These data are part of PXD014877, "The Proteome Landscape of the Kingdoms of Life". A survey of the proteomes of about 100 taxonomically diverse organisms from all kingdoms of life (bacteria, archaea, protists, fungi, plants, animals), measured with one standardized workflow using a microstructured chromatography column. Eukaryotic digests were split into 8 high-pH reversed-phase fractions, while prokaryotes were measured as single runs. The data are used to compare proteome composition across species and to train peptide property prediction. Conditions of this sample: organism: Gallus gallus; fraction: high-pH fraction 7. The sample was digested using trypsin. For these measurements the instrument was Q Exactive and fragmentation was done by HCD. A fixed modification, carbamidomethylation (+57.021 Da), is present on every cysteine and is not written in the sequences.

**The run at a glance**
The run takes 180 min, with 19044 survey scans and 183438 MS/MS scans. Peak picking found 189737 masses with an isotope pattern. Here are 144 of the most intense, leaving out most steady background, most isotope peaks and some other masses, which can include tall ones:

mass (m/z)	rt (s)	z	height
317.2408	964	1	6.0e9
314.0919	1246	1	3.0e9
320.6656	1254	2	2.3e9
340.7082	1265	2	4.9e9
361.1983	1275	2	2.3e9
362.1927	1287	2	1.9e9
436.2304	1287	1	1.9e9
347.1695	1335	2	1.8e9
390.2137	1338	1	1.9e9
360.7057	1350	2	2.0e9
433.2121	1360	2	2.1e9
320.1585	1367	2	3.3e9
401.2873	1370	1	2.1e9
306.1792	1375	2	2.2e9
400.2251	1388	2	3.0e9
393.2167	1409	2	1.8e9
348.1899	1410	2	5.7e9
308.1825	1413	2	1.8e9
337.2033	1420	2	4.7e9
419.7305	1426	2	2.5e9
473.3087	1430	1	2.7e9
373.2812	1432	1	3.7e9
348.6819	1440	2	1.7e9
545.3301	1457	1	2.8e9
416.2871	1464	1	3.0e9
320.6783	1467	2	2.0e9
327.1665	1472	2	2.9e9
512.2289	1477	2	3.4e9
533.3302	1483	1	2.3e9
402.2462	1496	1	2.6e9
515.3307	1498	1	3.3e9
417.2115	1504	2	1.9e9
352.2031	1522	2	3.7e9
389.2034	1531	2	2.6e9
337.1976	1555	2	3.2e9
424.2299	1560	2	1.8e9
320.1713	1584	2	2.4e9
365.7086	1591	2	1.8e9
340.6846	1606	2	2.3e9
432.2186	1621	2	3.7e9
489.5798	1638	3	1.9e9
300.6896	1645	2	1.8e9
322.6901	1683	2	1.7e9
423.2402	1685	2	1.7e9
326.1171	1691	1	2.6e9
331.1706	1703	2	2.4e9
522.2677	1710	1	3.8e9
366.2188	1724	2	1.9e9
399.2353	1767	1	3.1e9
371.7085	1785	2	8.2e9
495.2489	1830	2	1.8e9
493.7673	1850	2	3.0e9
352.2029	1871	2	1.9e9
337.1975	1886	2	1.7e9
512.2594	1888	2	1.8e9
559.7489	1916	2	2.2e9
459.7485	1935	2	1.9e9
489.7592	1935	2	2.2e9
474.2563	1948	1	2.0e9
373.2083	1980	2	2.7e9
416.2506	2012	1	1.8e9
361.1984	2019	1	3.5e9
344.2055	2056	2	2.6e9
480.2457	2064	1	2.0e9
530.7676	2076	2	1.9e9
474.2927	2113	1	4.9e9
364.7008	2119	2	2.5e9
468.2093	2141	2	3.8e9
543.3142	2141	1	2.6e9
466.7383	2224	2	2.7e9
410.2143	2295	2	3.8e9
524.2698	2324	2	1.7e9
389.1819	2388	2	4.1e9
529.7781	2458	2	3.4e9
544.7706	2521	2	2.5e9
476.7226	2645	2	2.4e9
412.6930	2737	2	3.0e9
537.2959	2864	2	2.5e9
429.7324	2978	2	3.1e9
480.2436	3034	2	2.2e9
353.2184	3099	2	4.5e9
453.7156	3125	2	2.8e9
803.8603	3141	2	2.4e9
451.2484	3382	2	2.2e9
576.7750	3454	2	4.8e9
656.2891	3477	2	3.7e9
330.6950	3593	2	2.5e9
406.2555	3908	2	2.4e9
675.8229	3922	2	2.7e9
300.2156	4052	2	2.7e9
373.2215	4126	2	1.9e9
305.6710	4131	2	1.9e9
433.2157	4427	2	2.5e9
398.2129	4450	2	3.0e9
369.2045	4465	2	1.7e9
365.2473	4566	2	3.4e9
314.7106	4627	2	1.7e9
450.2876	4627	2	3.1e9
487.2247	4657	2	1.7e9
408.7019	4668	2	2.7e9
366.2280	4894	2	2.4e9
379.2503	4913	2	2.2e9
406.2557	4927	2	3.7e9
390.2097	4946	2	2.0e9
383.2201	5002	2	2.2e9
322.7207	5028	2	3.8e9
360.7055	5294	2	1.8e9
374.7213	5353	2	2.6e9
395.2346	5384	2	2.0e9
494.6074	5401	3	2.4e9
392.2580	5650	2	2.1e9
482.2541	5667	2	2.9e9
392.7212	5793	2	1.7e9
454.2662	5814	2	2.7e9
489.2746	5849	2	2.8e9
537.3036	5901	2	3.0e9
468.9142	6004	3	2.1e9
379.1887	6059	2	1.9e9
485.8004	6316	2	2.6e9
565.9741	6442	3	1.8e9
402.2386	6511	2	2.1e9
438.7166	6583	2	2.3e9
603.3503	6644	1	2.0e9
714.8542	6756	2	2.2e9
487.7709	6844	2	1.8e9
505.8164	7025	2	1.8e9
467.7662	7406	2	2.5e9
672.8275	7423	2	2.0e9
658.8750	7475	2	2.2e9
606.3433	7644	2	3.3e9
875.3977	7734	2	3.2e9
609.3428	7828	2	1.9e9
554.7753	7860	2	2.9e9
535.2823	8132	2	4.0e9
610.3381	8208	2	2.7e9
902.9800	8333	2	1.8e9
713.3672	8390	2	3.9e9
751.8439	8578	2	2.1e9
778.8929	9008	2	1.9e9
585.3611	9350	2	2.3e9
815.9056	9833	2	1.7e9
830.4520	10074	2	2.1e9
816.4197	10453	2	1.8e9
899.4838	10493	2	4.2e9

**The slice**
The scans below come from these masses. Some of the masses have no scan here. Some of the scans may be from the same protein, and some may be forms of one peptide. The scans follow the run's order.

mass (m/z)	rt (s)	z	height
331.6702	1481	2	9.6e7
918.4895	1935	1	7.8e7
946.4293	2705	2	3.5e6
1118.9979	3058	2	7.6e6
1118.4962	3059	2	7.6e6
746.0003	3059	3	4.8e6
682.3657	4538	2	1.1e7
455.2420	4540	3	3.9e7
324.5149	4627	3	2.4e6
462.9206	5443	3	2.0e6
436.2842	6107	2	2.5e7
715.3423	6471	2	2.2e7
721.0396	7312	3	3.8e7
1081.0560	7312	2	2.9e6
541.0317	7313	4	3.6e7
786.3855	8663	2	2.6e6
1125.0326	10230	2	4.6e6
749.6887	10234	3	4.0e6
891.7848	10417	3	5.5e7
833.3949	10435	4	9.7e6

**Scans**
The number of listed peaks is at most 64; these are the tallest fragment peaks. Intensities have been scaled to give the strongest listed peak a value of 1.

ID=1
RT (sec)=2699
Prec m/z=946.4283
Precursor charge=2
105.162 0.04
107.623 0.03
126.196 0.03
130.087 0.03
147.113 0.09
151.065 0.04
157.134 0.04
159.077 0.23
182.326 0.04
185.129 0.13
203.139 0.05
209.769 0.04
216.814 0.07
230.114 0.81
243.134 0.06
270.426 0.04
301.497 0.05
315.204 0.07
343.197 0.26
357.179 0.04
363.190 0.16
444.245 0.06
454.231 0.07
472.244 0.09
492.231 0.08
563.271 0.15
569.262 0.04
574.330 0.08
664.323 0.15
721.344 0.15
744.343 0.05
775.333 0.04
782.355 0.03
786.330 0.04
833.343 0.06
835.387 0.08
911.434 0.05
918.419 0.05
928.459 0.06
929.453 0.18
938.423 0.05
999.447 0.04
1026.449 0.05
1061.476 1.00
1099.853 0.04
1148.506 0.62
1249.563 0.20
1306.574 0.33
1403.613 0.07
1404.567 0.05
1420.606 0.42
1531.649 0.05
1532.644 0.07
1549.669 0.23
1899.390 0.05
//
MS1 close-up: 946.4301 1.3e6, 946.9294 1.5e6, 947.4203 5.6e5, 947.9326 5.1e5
First choice: SAALENGTSPENGTAESEK [very strong, 99%]
Source protein: Clustered mitochondria protein homolog (CLUH, A0A8V1AMV9)
Explained peaks:
mz,ion
1061.48,y10
230.11,b3
1148.51,y11
1420.61,y14
1306.57,y13
343.20,b4
1549.67,y15
159.08,b2
1249.56,y12
363.19,y3
664.32,y6
563.27,y5
721.34,y7
185.13,internal AL
472.24,b5
147.11,y1
835.39,y8
492.23,y4
454.23,b5-H2O
315.20,a4
1403.61,y14-NH3
1532.64,y15-NH3
243.13,internal LE
444.25,a5
1531.65,y15-H2O
744.34,b8
569.26,b6-NH3
357.18,internal LEN
775.33,y15 2+
157.13,internal AL-CO
130.09,y1-NH3

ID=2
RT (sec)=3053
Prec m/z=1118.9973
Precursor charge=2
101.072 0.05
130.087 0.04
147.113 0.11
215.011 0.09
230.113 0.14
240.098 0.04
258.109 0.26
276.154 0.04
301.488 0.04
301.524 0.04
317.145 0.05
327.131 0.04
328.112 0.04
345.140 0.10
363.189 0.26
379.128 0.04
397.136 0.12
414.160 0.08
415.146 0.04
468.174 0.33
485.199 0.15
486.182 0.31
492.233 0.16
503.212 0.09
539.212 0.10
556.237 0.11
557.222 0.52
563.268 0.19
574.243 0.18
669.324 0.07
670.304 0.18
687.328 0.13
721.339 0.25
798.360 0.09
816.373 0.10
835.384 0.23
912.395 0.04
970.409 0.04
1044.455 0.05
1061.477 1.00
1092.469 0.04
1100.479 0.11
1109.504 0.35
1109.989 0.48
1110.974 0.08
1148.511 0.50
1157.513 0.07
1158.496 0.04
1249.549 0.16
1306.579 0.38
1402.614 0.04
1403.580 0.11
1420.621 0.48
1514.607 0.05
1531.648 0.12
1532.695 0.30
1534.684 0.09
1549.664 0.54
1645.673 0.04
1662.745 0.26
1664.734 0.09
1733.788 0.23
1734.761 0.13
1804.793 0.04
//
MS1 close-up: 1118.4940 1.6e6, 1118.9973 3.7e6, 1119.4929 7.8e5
First choice: QESSAALENGTSPENGTAESEK isolated at M+1 [very strong, 99%]
Source protein: Clustered mitochondria protein homolog (CLUH, A0A8V1AMV9)
Explained peaks:
mz,ion
1061.48,y10
1549.66,y15
557.22,b6-NH3
1148.51,y11
1109.99,precursor-NH3 2+
1420.62,y14
1306.58,y13
1109.50,precursor-H2O 2+
486.18,b5-NH3
363.19,y3
1662.75,y16
258.11,b2
721.34,y7
835.38,y8
1733.79,y17
563.27,y5
574.24,b6
670.30,b7-NH3
1249.55,y12
492.23,y4
485.20,b5-H2O
230.11,a2
687.33,b7
1531.65,y15-H2O
556.24,b6-H2O
147.11,y1
1403.58,y14-NH3
816.37,b8
345.14,b3
798.36,b8-H2O
503.21,b5
414.16,b4-H2O
669.32,b7-H2O
1157.51,b12-H2O
1044.46,y10-NH3
317.15,a3
101.07,a1
970.41,b10-NH3
327.13,b3-H2O
328.11,b3-NH3
1402.61,y14-H2O
1158.50,b12-NH3
240.10,b2-H2O
276.15,y2
912.40,b9-H2O
130.09,y1-NH3
415.15,b4-NH3

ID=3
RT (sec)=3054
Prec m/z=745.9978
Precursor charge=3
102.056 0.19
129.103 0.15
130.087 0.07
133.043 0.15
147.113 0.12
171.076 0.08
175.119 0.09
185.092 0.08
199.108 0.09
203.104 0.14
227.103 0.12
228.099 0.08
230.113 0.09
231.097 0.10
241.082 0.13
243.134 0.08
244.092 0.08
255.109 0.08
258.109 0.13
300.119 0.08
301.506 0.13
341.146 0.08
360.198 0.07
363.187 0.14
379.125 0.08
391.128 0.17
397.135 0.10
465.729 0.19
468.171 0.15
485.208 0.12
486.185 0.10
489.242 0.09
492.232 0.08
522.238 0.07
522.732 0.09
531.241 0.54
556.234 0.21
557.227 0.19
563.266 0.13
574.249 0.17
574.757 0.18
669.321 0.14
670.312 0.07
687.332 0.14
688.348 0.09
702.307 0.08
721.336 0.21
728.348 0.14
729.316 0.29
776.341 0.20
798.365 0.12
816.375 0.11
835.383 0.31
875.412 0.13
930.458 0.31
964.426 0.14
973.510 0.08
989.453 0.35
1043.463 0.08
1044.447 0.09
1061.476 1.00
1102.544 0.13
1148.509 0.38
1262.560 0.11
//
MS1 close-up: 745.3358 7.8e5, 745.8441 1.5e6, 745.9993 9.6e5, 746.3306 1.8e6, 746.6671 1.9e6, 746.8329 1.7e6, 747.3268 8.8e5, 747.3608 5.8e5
Against scan 1, this peptide measures about 344.13 Da heavier. The peaks in common include scan 1's y1, y3, y4, y5, y7, y8, y10 and y11. Shifted by that mass: scan 1's b3 to 574.25 (b6 here), b4 to 687.33 (b7 here), b5 to 816.38 (b8 here).
First choice: QESSAALENGTSPENGTAESEK [very strong, 99%]
Source protein: Clustered mitochondria protein homolog (CLUH, A0A8V1AMV9)
Explained peaks:
mz,ion
1061.48,y10
531.24,y10 2+
1148.51,y11
835.38,y8
556.23,b6-H2O
721.34,y7
102.06,imm. E
574.76,y11 2+
574.25,b6
129.10,y1-H2O
363.19,y3
964.43,y9
669.32,b7-H2O
687.33,b7
258.11,b2
241.08,b2-NH3
563.27,y5
147.11,y1
227.10,internal PE
798.37,b8-H2O
816.38,b8
486.19,b5-NH3
230.11,a2
1044.45,y10-NH3
199.11,internal PE-CO
522.73,y10-NH3 2+
244.09,internal EN
185.09,internal SP
1043.46,y10-H2O
492.23,y4
341.15,internal PEN
702.31,y14-NH3 2+
243.13,internal LE
522.24,y10-H2O 2+
130.09,y1-NH3

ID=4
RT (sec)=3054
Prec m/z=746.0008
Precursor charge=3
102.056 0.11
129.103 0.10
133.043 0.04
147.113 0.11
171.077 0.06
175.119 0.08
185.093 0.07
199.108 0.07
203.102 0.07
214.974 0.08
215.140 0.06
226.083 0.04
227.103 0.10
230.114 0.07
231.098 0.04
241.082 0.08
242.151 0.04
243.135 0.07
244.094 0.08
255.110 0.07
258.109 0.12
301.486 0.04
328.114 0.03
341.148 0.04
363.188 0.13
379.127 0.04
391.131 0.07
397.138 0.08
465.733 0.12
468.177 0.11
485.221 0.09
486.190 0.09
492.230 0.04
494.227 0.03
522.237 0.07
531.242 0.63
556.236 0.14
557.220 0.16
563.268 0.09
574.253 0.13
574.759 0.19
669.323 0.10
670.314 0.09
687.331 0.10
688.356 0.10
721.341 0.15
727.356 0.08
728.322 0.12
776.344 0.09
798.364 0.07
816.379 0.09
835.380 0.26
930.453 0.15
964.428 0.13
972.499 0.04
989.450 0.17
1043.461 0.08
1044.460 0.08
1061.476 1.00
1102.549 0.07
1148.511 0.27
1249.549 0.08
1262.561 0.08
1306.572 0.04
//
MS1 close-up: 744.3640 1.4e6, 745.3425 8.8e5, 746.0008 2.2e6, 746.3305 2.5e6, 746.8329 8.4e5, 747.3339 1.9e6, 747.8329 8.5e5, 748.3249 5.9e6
Same precursor as scan 3 and at about the same time. Recurring here: that scan's y5, y7, y8, y9, y10, y10 2+, y11 and y11 2+.
First choice: QESSAALENGTSPENGTAESEK [very strong, 99%]
Source protein: Clustered mitochondria protein homolog (CLUH, A0A8V1AMV9)
Explained peaks:
mz,ion
1061.48,y10
531.24,y10 2+
1148.51,y11
835.38,y8
574.76,y11 2+
557.22,b6-NH3
721.34,y7
556.24,b6-H2O
574.25,b6
363.19,y3
964.43,y9
258.11,b2
102.06,imm. E
147.11,y1
129.10,y1-H2O
687.33,b7
669.32,b7-H2O
227.10,internal PE
816.38,b8
563.27,y5
1044.46,y10-NH3
244.09,internal EN
1249.55,y12
241.08,b2-NH3
1043.46,y10-H2O
199.11,internal PE-CO
522.24,y10-H2O 2+
230.11,a2
798.36,b8-H2O
243.14,internal LE
185.09,internal SP
215.14,internal LE-CO
1306.57,y13
226.08,internal EN-H2O
341.15,internal PEN
492.23,y4
328.11,b3-NH3

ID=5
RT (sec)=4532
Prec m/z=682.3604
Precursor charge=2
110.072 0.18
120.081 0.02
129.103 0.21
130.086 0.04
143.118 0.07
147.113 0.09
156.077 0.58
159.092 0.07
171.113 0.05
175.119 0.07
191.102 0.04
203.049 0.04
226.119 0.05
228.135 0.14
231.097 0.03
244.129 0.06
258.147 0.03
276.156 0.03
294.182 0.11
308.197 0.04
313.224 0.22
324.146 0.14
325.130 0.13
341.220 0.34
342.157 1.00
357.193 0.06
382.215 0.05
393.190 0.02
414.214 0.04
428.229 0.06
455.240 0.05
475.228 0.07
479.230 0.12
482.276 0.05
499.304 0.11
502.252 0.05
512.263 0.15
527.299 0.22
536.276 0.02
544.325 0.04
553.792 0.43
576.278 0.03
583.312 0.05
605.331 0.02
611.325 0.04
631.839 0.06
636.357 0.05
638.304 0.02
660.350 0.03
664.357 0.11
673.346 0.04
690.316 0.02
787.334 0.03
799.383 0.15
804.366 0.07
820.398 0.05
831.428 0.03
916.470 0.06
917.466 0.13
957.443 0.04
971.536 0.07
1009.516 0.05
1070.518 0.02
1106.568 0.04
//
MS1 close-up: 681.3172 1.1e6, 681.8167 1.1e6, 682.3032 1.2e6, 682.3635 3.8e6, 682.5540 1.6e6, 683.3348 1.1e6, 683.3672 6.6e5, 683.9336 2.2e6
First choice: TPGHAQLDHIFK [very strong, 99%]
Source protein: Clustered mitochondria protein homolog (CLUH, A0A8V1AMV9)
Explained peaks:
mz,ion
527.30,y4-NH3
129.10,y1-H2O
110.07,imm. H
228.14,a3
479.23,b9 2+
294.18,y2
147.11,y1
971.54,y8
631.84,y11 2+
583.31,y10 2+
171.11,a2
820.40,b8
130.09,y1-NH3
544.33,y4
673.35,precursor-H2O 2+
957.44,b9
393.19,b4
120.08,imm. F

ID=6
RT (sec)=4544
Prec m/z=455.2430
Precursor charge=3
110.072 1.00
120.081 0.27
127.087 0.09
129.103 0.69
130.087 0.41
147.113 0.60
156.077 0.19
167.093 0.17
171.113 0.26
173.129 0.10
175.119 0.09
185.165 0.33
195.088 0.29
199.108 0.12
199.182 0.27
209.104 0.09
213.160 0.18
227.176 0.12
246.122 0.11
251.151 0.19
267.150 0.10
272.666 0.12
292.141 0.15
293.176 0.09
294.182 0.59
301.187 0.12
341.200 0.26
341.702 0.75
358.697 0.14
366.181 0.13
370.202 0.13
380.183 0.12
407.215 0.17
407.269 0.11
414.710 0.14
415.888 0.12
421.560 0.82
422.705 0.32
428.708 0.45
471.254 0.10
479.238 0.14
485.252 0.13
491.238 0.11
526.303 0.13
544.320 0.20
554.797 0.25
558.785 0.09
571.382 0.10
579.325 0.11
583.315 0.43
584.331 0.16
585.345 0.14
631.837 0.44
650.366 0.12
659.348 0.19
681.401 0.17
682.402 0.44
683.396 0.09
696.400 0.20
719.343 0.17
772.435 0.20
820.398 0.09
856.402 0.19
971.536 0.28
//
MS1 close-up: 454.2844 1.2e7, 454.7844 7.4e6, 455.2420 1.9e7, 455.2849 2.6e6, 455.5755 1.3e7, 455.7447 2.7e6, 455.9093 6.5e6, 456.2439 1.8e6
Same neutral mass as scan 5, in a different charge state and at about the same time. Shared peaks include scan 5's b8, b9 2+, y1, y2, y4, y8, y10 2+ and y11 2+.
First choice: TPGHAQLDHIFK [very strong, 99%]
Source protein: Clustered mitochondria protein homolog (CLUH, A0A8V1AMV9)
Explained peaks:
mz,ion
110.07,imm. H
421.56,y11 3+
129.10,y1-H2O
147.11,y1
294.18,y2
631.84,y11 2+
583.32,y10 2+
130.09,y1-NH3
971.54,y8
120.08,imm. F
171.11,a2
554.80,y9 2+
772.44,y6
544.32,y4
659.35,y5
292.14,internal PGH
479.24,b9 2+
370.20,y9 3+
272.67,y4 2+
199.11,b2
407.27,y3
491.24,internal PGHAQ
820.40,b8

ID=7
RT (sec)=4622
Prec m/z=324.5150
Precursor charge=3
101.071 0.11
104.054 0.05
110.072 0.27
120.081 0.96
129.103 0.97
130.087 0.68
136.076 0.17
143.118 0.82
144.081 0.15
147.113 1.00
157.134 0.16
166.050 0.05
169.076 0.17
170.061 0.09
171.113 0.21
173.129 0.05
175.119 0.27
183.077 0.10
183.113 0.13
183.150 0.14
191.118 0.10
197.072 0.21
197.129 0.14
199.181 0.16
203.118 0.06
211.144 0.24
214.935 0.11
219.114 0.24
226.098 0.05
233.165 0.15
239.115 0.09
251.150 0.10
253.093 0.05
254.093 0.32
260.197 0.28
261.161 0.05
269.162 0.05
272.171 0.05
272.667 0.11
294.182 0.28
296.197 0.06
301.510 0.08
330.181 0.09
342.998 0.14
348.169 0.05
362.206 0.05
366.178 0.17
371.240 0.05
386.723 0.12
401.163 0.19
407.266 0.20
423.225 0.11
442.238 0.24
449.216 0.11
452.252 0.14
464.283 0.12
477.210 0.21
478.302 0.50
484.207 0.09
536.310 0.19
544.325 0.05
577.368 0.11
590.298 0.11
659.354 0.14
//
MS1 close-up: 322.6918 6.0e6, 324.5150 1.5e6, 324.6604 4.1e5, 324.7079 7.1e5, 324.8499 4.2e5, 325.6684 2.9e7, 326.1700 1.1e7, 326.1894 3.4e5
Against scan 5, this peptide measures about 392.18 Da lighter. Recurring here: that scan's y1, y2 and y4.
First choice: AQLDHIFK [very strong, 99%]
Source protein: Clustered mitochondria protein homolog (CLUH, A0A8V1AMV9)
Explained peaks:
mz,ion
147.11,y1
129.10,y1-H2O
120.08,imm. F
130.09,y1-NH3
294.18,y2
110.07,imm. H
442.24,y7-NH3 2+
407.27,y3
366.18,internal LDH
659.35,y5
386.72,y6 2+
101.07,imm. Q
272.67,y4 2+
183.08,b2-NH3
330.18,y5 2+
544.33,y4

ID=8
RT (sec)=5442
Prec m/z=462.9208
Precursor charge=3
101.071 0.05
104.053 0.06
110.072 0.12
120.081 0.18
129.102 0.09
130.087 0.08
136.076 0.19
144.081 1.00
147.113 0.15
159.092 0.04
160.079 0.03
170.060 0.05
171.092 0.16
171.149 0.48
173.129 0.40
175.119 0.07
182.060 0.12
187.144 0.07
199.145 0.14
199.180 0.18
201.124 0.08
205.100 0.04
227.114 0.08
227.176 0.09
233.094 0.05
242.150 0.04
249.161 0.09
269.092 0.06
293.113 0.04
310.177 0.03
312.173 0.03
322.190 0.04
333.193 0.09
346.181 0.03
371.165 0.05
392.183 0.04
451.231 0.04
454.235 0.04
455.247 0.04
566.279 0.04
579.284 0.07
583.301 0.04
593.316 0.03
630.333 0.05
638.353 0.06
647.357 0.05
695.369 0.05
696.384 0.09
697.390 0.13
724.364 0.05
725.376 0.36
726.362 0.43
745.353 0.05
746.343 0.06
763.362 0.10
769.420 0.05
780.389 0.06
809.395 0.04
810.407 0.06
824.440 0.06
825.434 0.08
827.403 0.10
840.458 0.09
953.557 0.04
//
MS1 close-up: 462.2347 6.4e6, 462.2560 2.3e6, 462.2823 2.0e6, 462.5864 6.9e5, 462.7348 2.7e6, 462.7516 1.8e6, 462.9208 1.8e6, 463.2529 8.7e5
First choice: SIMTIAGHTEVVK isolated at M+1 [very strong, 99%]
Source protein: Ribosome biogenesis protein WDR12 (WDR12, A0A8V0ZWS6)
Explained peaks:
mz,ion
173.13,y3 2+
147.11,y1
110.07,imm. H
129.10,y1-H2O
840.46,y8
201.12,b2
130.09,y1-NH3
104.05,imm. M
769.42,y7
695.37,y6-NH3
593.32,y11 2+

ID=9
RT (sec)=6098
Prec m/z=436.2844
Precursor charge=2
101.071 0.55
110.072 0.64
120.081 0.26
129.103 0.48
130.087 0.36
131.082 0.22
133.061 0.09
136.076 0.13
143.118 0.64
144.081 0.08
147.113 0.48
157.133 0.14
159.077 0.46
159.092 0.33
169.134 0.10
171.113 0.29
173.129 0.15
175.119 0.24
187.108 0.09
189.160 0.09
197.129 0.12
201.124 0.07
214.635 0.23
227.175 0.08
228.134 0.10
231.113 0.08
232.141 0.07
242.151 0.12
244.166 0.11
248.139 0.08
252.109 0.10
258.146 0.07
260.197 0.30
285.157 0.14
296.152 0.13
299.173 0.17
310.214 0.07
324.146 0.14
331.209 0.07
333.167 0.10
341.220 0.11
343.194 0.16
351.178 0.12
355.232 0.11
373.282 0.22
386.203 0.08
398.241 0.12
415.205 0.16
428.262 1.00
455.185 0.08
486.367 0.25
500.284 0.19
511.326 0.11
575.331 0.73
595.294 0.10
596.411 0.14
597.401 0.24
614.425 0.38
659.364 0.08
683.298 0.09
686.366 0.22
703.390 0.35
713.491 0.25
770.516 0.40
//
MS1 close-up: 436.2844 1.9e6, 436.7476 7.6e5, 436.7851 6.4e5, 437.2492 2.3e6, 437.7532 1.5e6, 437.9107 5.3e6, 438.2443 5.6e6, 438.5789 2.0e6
First choice: TGVQILLK [very strong, 99%]
Source protein: Clustered mitochondria protein homolog (CLUH, A0A8V1AMV9)
Explained peaks:
mz,ion
101.07,imm. Q
129.10,y1-H2O
147.11,y1
159.08,b2
770.52,y7
614.43,y5
130.09,y1-NH3
260.20,y2
713.49,y6
486.37,y4
597.40,y5-NH3
373.28,y3
131.08,a2
285.16,internal GVQ
398.24,internal GVQI
355.23,internal QIL
341.22,internal VQI
386.20,b4
258.15,b3

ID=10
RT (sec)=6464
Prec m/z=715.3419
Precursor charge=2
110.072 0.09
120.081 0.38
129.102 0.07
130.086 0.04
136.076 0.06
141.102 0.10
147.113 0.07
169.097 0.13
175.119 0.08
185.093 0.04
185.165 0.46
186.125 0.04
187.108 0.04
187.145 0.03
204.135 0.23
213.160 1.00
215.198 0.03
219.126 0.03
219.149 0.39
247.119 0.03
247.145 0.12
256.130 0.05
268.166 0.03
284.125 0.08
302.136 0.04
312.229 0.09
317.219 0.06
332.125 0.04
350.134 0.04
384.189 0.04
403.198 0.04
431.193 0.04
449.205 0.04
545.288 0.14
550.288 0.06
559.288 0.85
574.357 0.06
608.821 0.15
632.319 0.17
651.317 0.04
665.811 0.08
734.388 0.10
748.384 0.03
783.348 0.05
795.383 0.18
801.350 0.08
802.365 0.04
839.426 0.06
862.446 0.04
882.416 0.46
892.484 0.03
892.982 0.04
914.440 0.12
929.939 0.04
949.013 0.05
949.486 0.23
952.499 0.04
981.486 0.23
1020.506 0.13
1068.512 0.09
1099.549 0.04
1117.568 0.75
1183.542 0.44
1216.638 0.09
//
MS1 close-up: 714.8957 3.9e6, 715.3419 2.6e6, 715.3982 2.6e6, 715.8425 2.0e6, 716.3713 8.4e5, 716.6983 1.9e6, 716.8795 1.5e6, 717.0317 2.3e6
First choice: VFN(+0.98)SVSYSPLCR [very strong, 99%]
Source protein: Ribosome biogenesis protein WDR12 (WDR12, A0A8V0ZWS6)
Explained peaks:
mz,ion
882.42,y7
1183.54,y10
219.15,a2
120.08,imm. F
981.49,y8
795.38,y6
632.32,y5
545.29,y4
247.15,b2
1068.51,y9
665.81,y11 2+
175.12,y1
284.13,internal N(+0.98)SV-H2O
136.08,imm. Y
302.14,internal N(+0.98)SV
431.19,b4-H2O
449.21,b4
332.13,internal FN(+0.98)S-H2O
350.13,internal FN(+0.98)S

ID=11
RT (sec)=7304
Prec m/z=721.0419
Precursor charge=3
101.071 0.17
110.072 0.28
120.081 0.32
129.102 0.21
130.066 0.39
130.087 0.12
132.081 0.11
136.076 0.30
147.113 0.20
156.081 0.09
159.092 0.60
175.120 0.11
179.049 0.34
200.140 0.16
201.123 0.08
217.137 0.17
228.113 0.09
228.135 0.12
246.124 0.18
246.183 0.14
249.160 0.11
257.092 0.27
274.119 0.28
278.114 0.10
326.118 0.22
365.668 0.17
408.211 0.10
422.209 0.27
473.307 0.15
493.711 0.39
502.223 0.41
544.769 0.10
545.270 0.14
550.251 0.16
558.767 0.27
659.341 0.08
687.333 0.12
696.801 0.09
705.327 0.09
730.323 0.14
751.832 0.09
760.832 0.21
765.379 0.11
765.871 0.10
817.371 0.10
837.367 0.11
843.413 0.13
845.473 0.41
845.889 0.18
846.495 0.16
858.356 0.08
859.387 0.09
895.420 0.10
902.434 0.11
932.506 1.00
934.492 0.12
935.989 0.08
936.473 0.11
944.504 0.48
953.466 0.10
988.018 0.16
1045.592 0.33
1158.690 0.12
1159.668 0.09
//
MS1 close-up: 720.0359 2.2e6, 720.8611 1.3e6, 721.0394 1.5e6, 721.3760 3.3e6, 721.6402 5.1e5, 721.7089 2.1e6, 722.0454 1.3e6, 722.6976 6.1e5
First choice: WSPTHEHQLISGSLDNIVK [very strong, 99%]
Source protein: Ribosome biogenesis protein WDR12 (WDR12, A0A8V0ZWS6)
Explained peaks:
mz,ion
932.51,y9
159.09,imm. W
944.50,y17 2+
845.47,y8
502.22,b8 2+
493.71,b8-NH3 2+
1045.59,y10
110.07,imm. H
274.12,b2
558.77,b9 2+
129.10,y1-H2O
147.11,y1
246.12,a2
101.07,imm. Q
988.02,y18 2+
550.25,b9-NH3 2+
200.14,internal NI-CO
473.31,y4
246.18,y2
730.32,internal PTHEHQ
228.14,internal NI
687.33,b12 2+
130.09,y1-NH3
1158.69,y11
201.12,internal IS
935.99,y17-NH3 2+

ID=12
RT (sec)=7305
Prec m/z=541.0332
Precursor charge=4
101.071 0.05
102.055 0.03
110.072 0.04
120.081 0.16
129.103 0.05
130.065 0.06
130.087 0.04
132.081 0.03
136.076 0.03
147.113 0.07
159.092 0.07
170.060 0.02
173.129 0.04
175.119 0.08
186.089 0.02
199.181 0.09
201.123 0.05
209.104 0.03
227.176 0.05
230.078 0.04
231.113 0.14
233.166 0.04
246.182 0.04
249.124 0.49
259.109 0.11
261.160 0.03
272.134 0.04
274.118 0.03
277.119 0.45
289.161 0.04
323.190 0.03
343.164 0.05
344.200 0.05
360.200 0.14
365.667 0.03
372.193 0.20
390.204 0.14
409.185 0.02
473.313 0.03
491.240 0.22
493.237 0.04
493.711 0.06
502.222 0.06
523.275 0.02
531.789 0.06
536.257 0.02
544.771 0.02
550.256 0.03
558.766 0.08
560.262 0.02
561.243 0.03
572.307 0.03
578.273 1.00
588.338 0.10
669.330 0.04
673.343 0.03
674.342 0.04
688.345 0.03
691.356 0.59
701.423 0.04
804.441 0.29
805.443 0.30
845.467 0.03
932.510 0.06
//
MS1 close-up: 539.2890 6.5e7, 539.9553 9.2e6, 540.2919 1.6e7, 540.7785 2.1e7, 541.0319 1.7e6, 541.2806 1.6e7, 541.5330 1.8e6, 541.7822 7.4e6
Same neutral mass as scan 11, at another charge and at about the same time. Shared peaks include that scan's b2, b8 2+, b9 2+, y1, y2, y4, y8 and y9.
First choice: WSPTHEHQLISGSLDNIVK [strong, 90%]
Source protein: Ribosome biogenesis protein WDR12 (WDR12, A0A8V0ZWS6)
Explained peaks:
mz,ion
588.34,y5
558.77,b9 2+
159.09,imm. W
147.11,y1
502.22,b8 2+
493.71,b8-NH3 2+
932.51,y9
129.10,y1-H2O
101.07,imm. Q
246.18,y2
701.42,y6
130.09,y1-NH3
110.07,imm. H
102.06,imm. E
473.31,y4
550.26,b9-NH3 2+
845.47,y8
274.12,b2

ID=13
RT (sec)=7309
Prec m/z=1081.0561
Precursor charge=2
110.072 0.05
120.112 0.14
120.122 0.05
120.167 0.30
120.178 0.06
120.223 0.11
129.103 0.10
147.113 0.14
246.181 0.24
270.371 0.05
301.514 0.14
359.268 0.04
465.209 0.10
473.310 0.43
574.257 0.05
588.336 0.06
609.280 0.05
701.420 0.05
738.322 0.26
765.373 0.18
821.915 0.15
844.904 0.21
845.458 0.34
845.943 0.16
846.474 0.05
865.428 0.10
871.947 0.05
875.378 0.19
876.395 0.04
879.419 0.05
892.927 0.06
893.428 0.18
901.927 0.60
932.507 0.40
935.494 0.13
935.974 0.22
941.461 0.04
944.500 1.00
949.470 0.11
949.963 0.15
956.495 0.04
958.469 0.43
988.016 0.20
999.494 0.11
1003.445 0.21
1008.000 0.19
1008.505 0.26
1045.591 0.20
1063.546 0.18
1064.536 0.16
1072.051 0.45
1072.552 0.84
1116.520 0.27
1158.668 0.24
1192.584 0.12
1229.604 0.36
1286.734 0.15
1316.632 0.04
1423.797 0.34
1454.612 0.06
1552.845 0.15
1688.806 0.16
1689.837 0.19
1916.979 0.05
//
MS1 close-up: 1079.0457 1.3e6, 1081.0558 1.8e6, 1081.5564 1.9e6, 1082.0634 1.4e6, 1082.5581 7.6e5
Same neutral mass as scan 12, in a different charge state and at about the same time. Shared peaks include that scan's y1, y2, y4, y5, y6 and y9.
First choice: WSPTHEHQLISGSLDNIVK [very strong, 99%]
Source protein: Ribosome biogenesis protein WDR12 (WDR12, A0A8V0ZWS6)
Explained peaks:
mz,ion
944.50,y17 2+
1072.55,precursor-NH3 2+
901.93,b16 2+
1072.05,precursor-H2O 2+
958.47,b17 2+
473.31,y4
932.51,y9
1229.60,b10
1423.80,y13
1116.52,b9
1008.51,b18 2+ isotope
738.32,b6
1158.67,y11
246.18,y2
844.90,b15 2+
1003.45,b8
1045.59,y10
988.02,y18 2+
1008.00,b18 2+
875.38,b7
1688.81,b15
1552.85,y14
949.96,b17-NH3 2+
1286.73,y12
147.11,y1
935.49,y17-H2O 2+
949.47,b17-H2O 2+
999.49,b18-NH3 2+
465.21,internal PTHE
129.10,y1-H2O
892.93,b16-H2O 2+
588.34,y5
110.07,imm. H
609.28,b5
701.42,y6
359.27,y3
1316.63,b11

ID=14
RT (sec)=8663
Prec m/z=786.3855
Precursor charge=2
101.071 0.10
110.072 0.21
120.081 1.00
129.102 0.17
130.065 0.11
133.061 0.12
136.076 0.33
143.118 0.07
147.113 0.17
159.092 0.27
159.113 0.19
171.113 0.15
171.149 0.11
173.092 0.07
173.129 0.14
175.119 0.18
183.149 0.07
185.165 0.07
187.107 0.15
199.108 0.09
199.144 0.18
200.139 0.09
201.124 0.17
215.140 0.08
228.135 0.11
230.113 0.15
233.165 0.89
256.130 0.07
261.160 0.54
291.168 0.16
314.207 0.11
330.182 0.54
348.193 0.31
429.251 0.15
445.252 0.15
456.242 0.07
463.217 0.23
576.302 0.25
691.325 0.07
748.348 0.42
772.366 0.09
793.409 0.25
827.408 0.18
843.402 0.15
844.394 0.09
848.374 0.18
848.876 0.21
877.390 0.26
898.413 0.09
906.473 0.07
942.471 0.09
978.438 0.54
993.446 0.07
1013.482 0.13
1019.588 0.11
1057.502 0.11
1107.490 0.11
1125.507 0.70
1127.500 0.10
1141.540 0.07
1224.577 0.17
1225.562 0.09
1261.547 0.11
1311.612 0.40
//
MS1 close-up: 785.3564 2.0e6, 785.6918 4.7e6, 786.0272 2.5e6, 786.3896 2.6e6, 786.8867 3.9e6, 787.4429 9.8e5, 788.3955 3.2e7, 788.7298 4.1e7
First choice: FLSVFTEGDLGDSGK [very strong, 99%]
Source protein: Clustered mitochondria protein homolog (CLUH, A0A8V1AMV9)
Explained peaks:
mz,ion
120.08,imm. F
233.17,a2
1125.51,y11
261.16,b2
978.44,y10
330.18,b3-H2O
748.35,y8
1311.61,y13
348.19,b3
877.39,y9
576.30,y6
463.22,y5
1224.58,y12
129.10,y1-H2O
147.11,y1
201.12,internal LS
291.17,y3
187.11,y2-NH3
429.25,b4-H2O
171.11,internal LG
173.13,internal LS-CO
1107.49,y11-H2O
143.12,internal LG-CO
691.33,y7

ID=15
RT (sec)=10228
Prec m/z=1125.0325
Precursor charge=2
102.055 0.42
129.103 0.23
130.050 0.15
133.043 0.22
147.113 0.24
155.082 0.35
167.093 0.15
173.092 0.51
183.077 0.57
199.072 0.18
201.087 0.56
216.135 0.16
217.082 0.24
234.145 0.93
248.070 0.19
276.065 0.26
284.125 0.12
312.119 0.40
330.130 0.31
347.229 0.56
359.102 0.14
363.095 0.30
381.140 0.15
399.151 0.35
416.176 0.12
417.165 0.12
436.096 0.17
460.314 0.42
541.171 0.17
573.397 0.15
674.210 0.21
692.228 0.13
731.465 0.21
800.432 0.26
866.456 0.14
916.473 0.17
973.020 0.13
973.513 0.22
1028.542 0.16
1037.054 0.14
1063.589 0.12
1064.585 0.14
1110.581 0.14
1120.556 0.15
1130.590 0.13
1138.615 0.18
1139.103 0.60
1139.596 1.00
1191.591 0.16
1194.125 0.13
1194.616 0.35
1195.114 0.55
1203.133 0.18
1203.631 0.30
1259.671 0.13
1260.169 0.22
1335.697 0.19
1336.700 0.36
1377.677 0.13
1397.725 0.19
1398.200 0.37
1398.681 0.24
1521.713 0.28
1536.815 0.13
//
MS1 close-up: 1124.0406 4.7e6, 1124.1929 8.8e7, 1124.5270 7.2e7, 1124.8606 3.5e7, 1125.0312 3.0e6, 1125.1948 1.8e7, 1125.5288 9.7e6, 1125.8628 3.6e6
First choice: NLGNADNTAWASMTPQELWK isolated at M+2 [weak, 45%] or EAESYASIKEAQVESFM(+15.99)WK [very weak, 5%] or another sequence or form [weak, 50%]
Different peptides fit this precursor.
Source protein: Clustered mitochondria protein homolog (CLUH, A0A8V1AMV9), if the peptide is right
Explained peaks under the best match:
mz,ion
102.06,imm. E
800.43,y6
147.11,y1
129.10,y1-H2O

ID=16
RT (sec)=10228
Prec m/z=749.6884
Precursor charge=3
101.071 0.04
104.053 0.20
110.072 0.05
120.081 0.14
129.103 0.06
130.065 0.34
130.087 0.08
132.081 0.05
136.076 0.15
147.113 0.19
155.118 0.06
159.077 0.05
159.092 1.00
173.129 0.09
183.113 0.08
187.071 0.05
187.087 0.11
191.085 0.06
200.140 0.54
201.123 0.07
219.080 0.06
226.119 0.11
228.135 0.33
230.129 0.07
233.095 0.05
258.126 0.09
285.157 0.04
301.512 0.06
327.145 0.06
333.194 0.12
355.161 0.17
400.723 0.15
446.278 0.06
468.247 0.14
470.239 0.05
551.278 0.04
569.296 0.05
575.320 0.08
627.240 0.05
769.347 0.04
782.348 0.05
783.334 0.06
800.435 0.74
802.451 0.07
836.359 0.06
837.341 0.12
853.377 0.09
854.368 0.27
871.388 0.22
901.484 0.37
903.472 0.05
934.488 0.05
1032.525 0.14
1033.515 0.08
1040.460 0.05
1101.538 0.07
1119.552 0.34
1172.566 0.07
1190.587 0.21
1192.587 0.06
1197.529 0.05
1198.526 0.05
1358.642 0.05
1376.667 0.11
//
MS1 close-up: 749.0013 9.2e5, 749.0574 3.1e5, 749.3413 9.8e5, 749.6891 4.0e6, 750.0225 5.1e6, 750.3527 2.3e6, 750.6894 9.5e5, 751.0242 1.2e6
First choice: NLGNADNTAWASMTPQELWK [very strong, 99%]
Source protein: Clustered mitochondria protein homolog (CLUH, A0A8V1AMV9)
Explained peaks:
mz,ion
159.09,imm. W
800.44,y6
200.14,a2
901.48,y7
1119.55,y9
228.14,b2
854.37,b9-NH3
871.39,b9
1190.59,y10
104.05,imm. M
147.11,y1
355.16,internal PQE
400.72,y6 2+
468.25,internal PQEL
1032.53,y8
333.19,y2
1376.67,y11
226.12,internal PQ
853.38,b9-H2O
258.13,internal AW
130.09,y1-NH3
575.32,y4
1101.54,y9-H2O
1172.57,y10-H2O
230.13,internal AW-CO
129.10,y1-H2O
446.28,y3
191.09,internal SM-CO
783.33,b8-NH3
219.08,internal SM
1198.53,b12-NH3
470.24,b5
159.08,internal AS
782.35,b8-H2O
1197.53,b12-H2O
1040.46,b10-NH3
1358.64,y11-H2O
187.07,internal AD
233.10,internal MT
101.07,imm. Q
285.16,b3
551.28,y9-H2O 2+

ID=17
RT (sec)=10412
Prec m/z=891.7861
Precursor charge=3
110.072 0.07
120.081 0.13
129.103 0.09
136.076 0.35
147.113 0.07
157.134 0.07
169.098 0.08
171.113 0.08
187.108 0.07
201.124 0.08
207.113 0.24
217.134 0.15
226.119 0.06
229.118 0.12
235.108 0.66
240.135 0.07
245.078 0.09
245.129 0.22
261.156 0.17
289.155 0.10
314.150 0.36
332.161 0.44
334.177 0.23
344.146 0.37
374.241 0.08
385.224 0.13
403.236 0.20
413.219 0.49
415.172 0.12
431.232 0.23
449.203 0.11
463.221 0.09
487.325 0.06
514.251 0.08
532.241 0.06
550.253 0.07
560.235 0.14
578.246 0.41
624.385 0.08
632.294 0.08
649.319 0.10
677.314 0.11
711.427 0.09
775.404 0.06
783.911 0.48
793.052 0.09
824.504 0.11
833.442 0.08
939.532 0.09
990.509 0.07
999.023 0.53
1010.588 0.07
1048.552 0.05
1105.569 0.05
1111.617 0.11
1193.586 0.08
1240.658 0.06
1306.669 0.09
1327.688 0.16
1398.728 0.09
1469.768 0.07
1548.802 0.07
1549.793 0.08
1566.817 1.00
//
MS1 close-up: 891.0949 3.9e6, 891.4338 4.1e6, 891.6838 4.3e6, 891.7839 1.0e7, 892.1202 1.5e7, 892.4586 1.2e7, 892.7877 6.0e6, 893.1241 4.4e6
First choice: YAVEDVPFSVPAASETADLSHLINK [very strong, 99%]
Source protein: Ribosome biogenesis protein WDR12 (WDR12, A0A8V0ZWS6)
Explained peaks:
mz,ion
1566.82,y15
235.11,b2
999.02,y19 2+
783.91,y15 2+
332.16,internal PFS
578.25,b5
344.15,internal VED
314.15,internal PFS-H2O
136.08,imm. Y
207.11,a2
334.18,b3
431.23,internal VPFS
245.13,internal PF
261.16,y2
1327.69,y12
217.13,internal PF-CO
560.24,b5-H2O
120.08,imm. F
229.12,internal VE
824.50,y7
677.31,b6
1111.62,y10
649.32,a6
245.08,internal ED
939.53,y8
463.22,b4
1398.73,y13
129.10,y1-H2O
374.24,y3
833.44,y16 2+
171.11,internal AV
624.39,y5
1549.79,y15-NH3
201.12,internal LS
169.10,internal PA
990.51,y19-NH3 2+
1548.80,y15-H2O
240.14,internal PAA
147.11,y1
550.25,a5
110.07,imm. H
187.11,internal SV
1469.77,y14
1240.66,y11
487.33,y4
775.40,y15-NH3 2+
1048.55,y20 2+

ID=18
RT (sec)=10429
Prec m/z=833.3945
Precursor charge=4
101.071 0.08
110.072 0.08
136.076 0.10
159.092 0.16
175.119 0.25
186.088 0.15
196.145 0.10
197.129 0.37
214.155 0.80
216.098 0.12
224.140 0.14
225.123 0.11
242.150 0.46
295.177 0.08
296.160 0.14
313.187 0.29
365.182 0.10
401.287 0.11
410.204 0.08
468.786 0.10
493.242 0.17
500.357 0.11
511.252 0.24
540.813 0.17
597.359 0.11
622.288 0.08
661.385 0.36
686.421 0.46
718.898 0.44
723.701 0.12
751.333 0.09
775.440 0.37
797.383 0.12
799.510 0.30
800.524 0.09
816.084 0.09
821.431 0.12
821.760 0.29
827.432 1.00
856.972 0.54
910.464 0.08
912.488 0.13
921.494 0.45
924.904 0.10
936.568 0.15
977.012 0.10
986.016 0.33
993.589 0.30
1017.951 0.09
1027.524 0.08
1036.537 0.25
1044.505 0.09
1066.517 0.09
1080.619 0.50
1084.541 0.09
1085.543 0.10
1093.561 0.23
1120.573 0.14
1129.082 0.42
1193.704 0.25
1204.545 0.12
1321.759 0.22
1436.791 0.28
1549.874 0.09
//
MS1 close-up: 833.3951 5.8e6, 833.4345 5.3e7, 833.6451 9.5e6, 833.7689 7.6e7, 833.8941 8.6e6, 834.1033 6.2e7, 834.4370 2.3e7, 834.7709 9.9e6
First choice: TLSGHTEAISSVLWSDAEEICSASWDHTIK [weak, 60%] or another sequence or form [weak, 40%]
Source protein: Ribosome biogenesis protein WDR12 (WDR12, A0A8V0ZWS6), if the peptide is right
Explained peaks:
mz,ion
197.13,b2-H2O
159.09,imm. W
797.38,b8
1204.55,y10
924.90,y16 2+
1085.54,b11 isotope
1017.95,y17 2+
1044.51,y9
1066.52,b11-H2O
1084.54,b11
110.07,imm. H
910.46,b9

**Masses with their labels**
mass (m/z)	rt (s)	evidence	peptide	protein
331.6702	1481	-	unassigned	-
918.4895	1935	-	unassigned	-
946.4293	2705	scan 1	SAALENGTSPENGTAESEK	CLUH
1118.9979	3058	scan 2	QESSAALENGTSPENGTAESEK isolated at M+1	CLUH
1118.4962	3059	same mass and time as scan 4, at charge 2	QESSAALENGTSPENGTAESEK	CLUH
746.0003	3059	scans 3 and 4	QESSAALENGTSPENGTAESEK	CLUH
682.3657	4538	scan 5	TPGHAQLDHIFK	CLUH
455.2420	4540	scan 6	TPGHAQLDHIFK	CLUH
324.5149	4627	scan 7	AQLDHIFK	CLUH
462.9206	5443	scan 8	SIMTIAGHTEVVK isolated at M+1	WDR12
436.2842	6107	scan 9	TGVQILLK	CLUH
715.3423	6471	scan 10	VFN(+0.98)SVSYSPLCR	WDR12
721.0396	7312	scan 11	WSPTHEHQLISGSLDNIVK	WDR12
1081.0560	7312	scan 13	WSPTHEHQLISGSLDNIVK	WDR12
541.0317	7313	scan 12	WSPTHEHQLISGSLDNIVK	WDR12
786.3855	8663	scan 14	FLSVFTEGDLGDSGK	CLUH
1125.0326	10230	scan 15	NLGNADNTAWASMTPQELWK isolated at M+2 (only a guess)	CLUH, if the peptide is right
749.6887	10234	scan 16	NLGNADNTAWASMTPQELWK	CLUH
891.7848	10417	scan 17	YAVEDVPFSVPAASETADLSHLINK	WDR12
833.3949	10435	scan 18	TLSGHTEAISSVLWSDAEEICSASWDHTIK (uncertain)	WDR12, if the peptide is right

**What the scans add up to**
- Scans 1, 2, 3, 4, 5, 6, 7, 9, 14 and 16: 7 peptides of Clustered mitochondria protein homolog (CLUH, A0A8V1AMV9). These scans cover residues 406-420, 885-906, 1047-1058, 1125-1144 and 1185-1192 of its 1552 residues. Scan 15 may belong here too.
- Scans 8, 10, 11, 12, 13 and 17: 4 peptides of Ribosome biogenesis protein WDR12 (WDR12, A0A8V0ZWS6). These scans cover residues 15-39, 132-144, 299-310 and 350-368 of its 423 residues. Scan 18 may belong here too.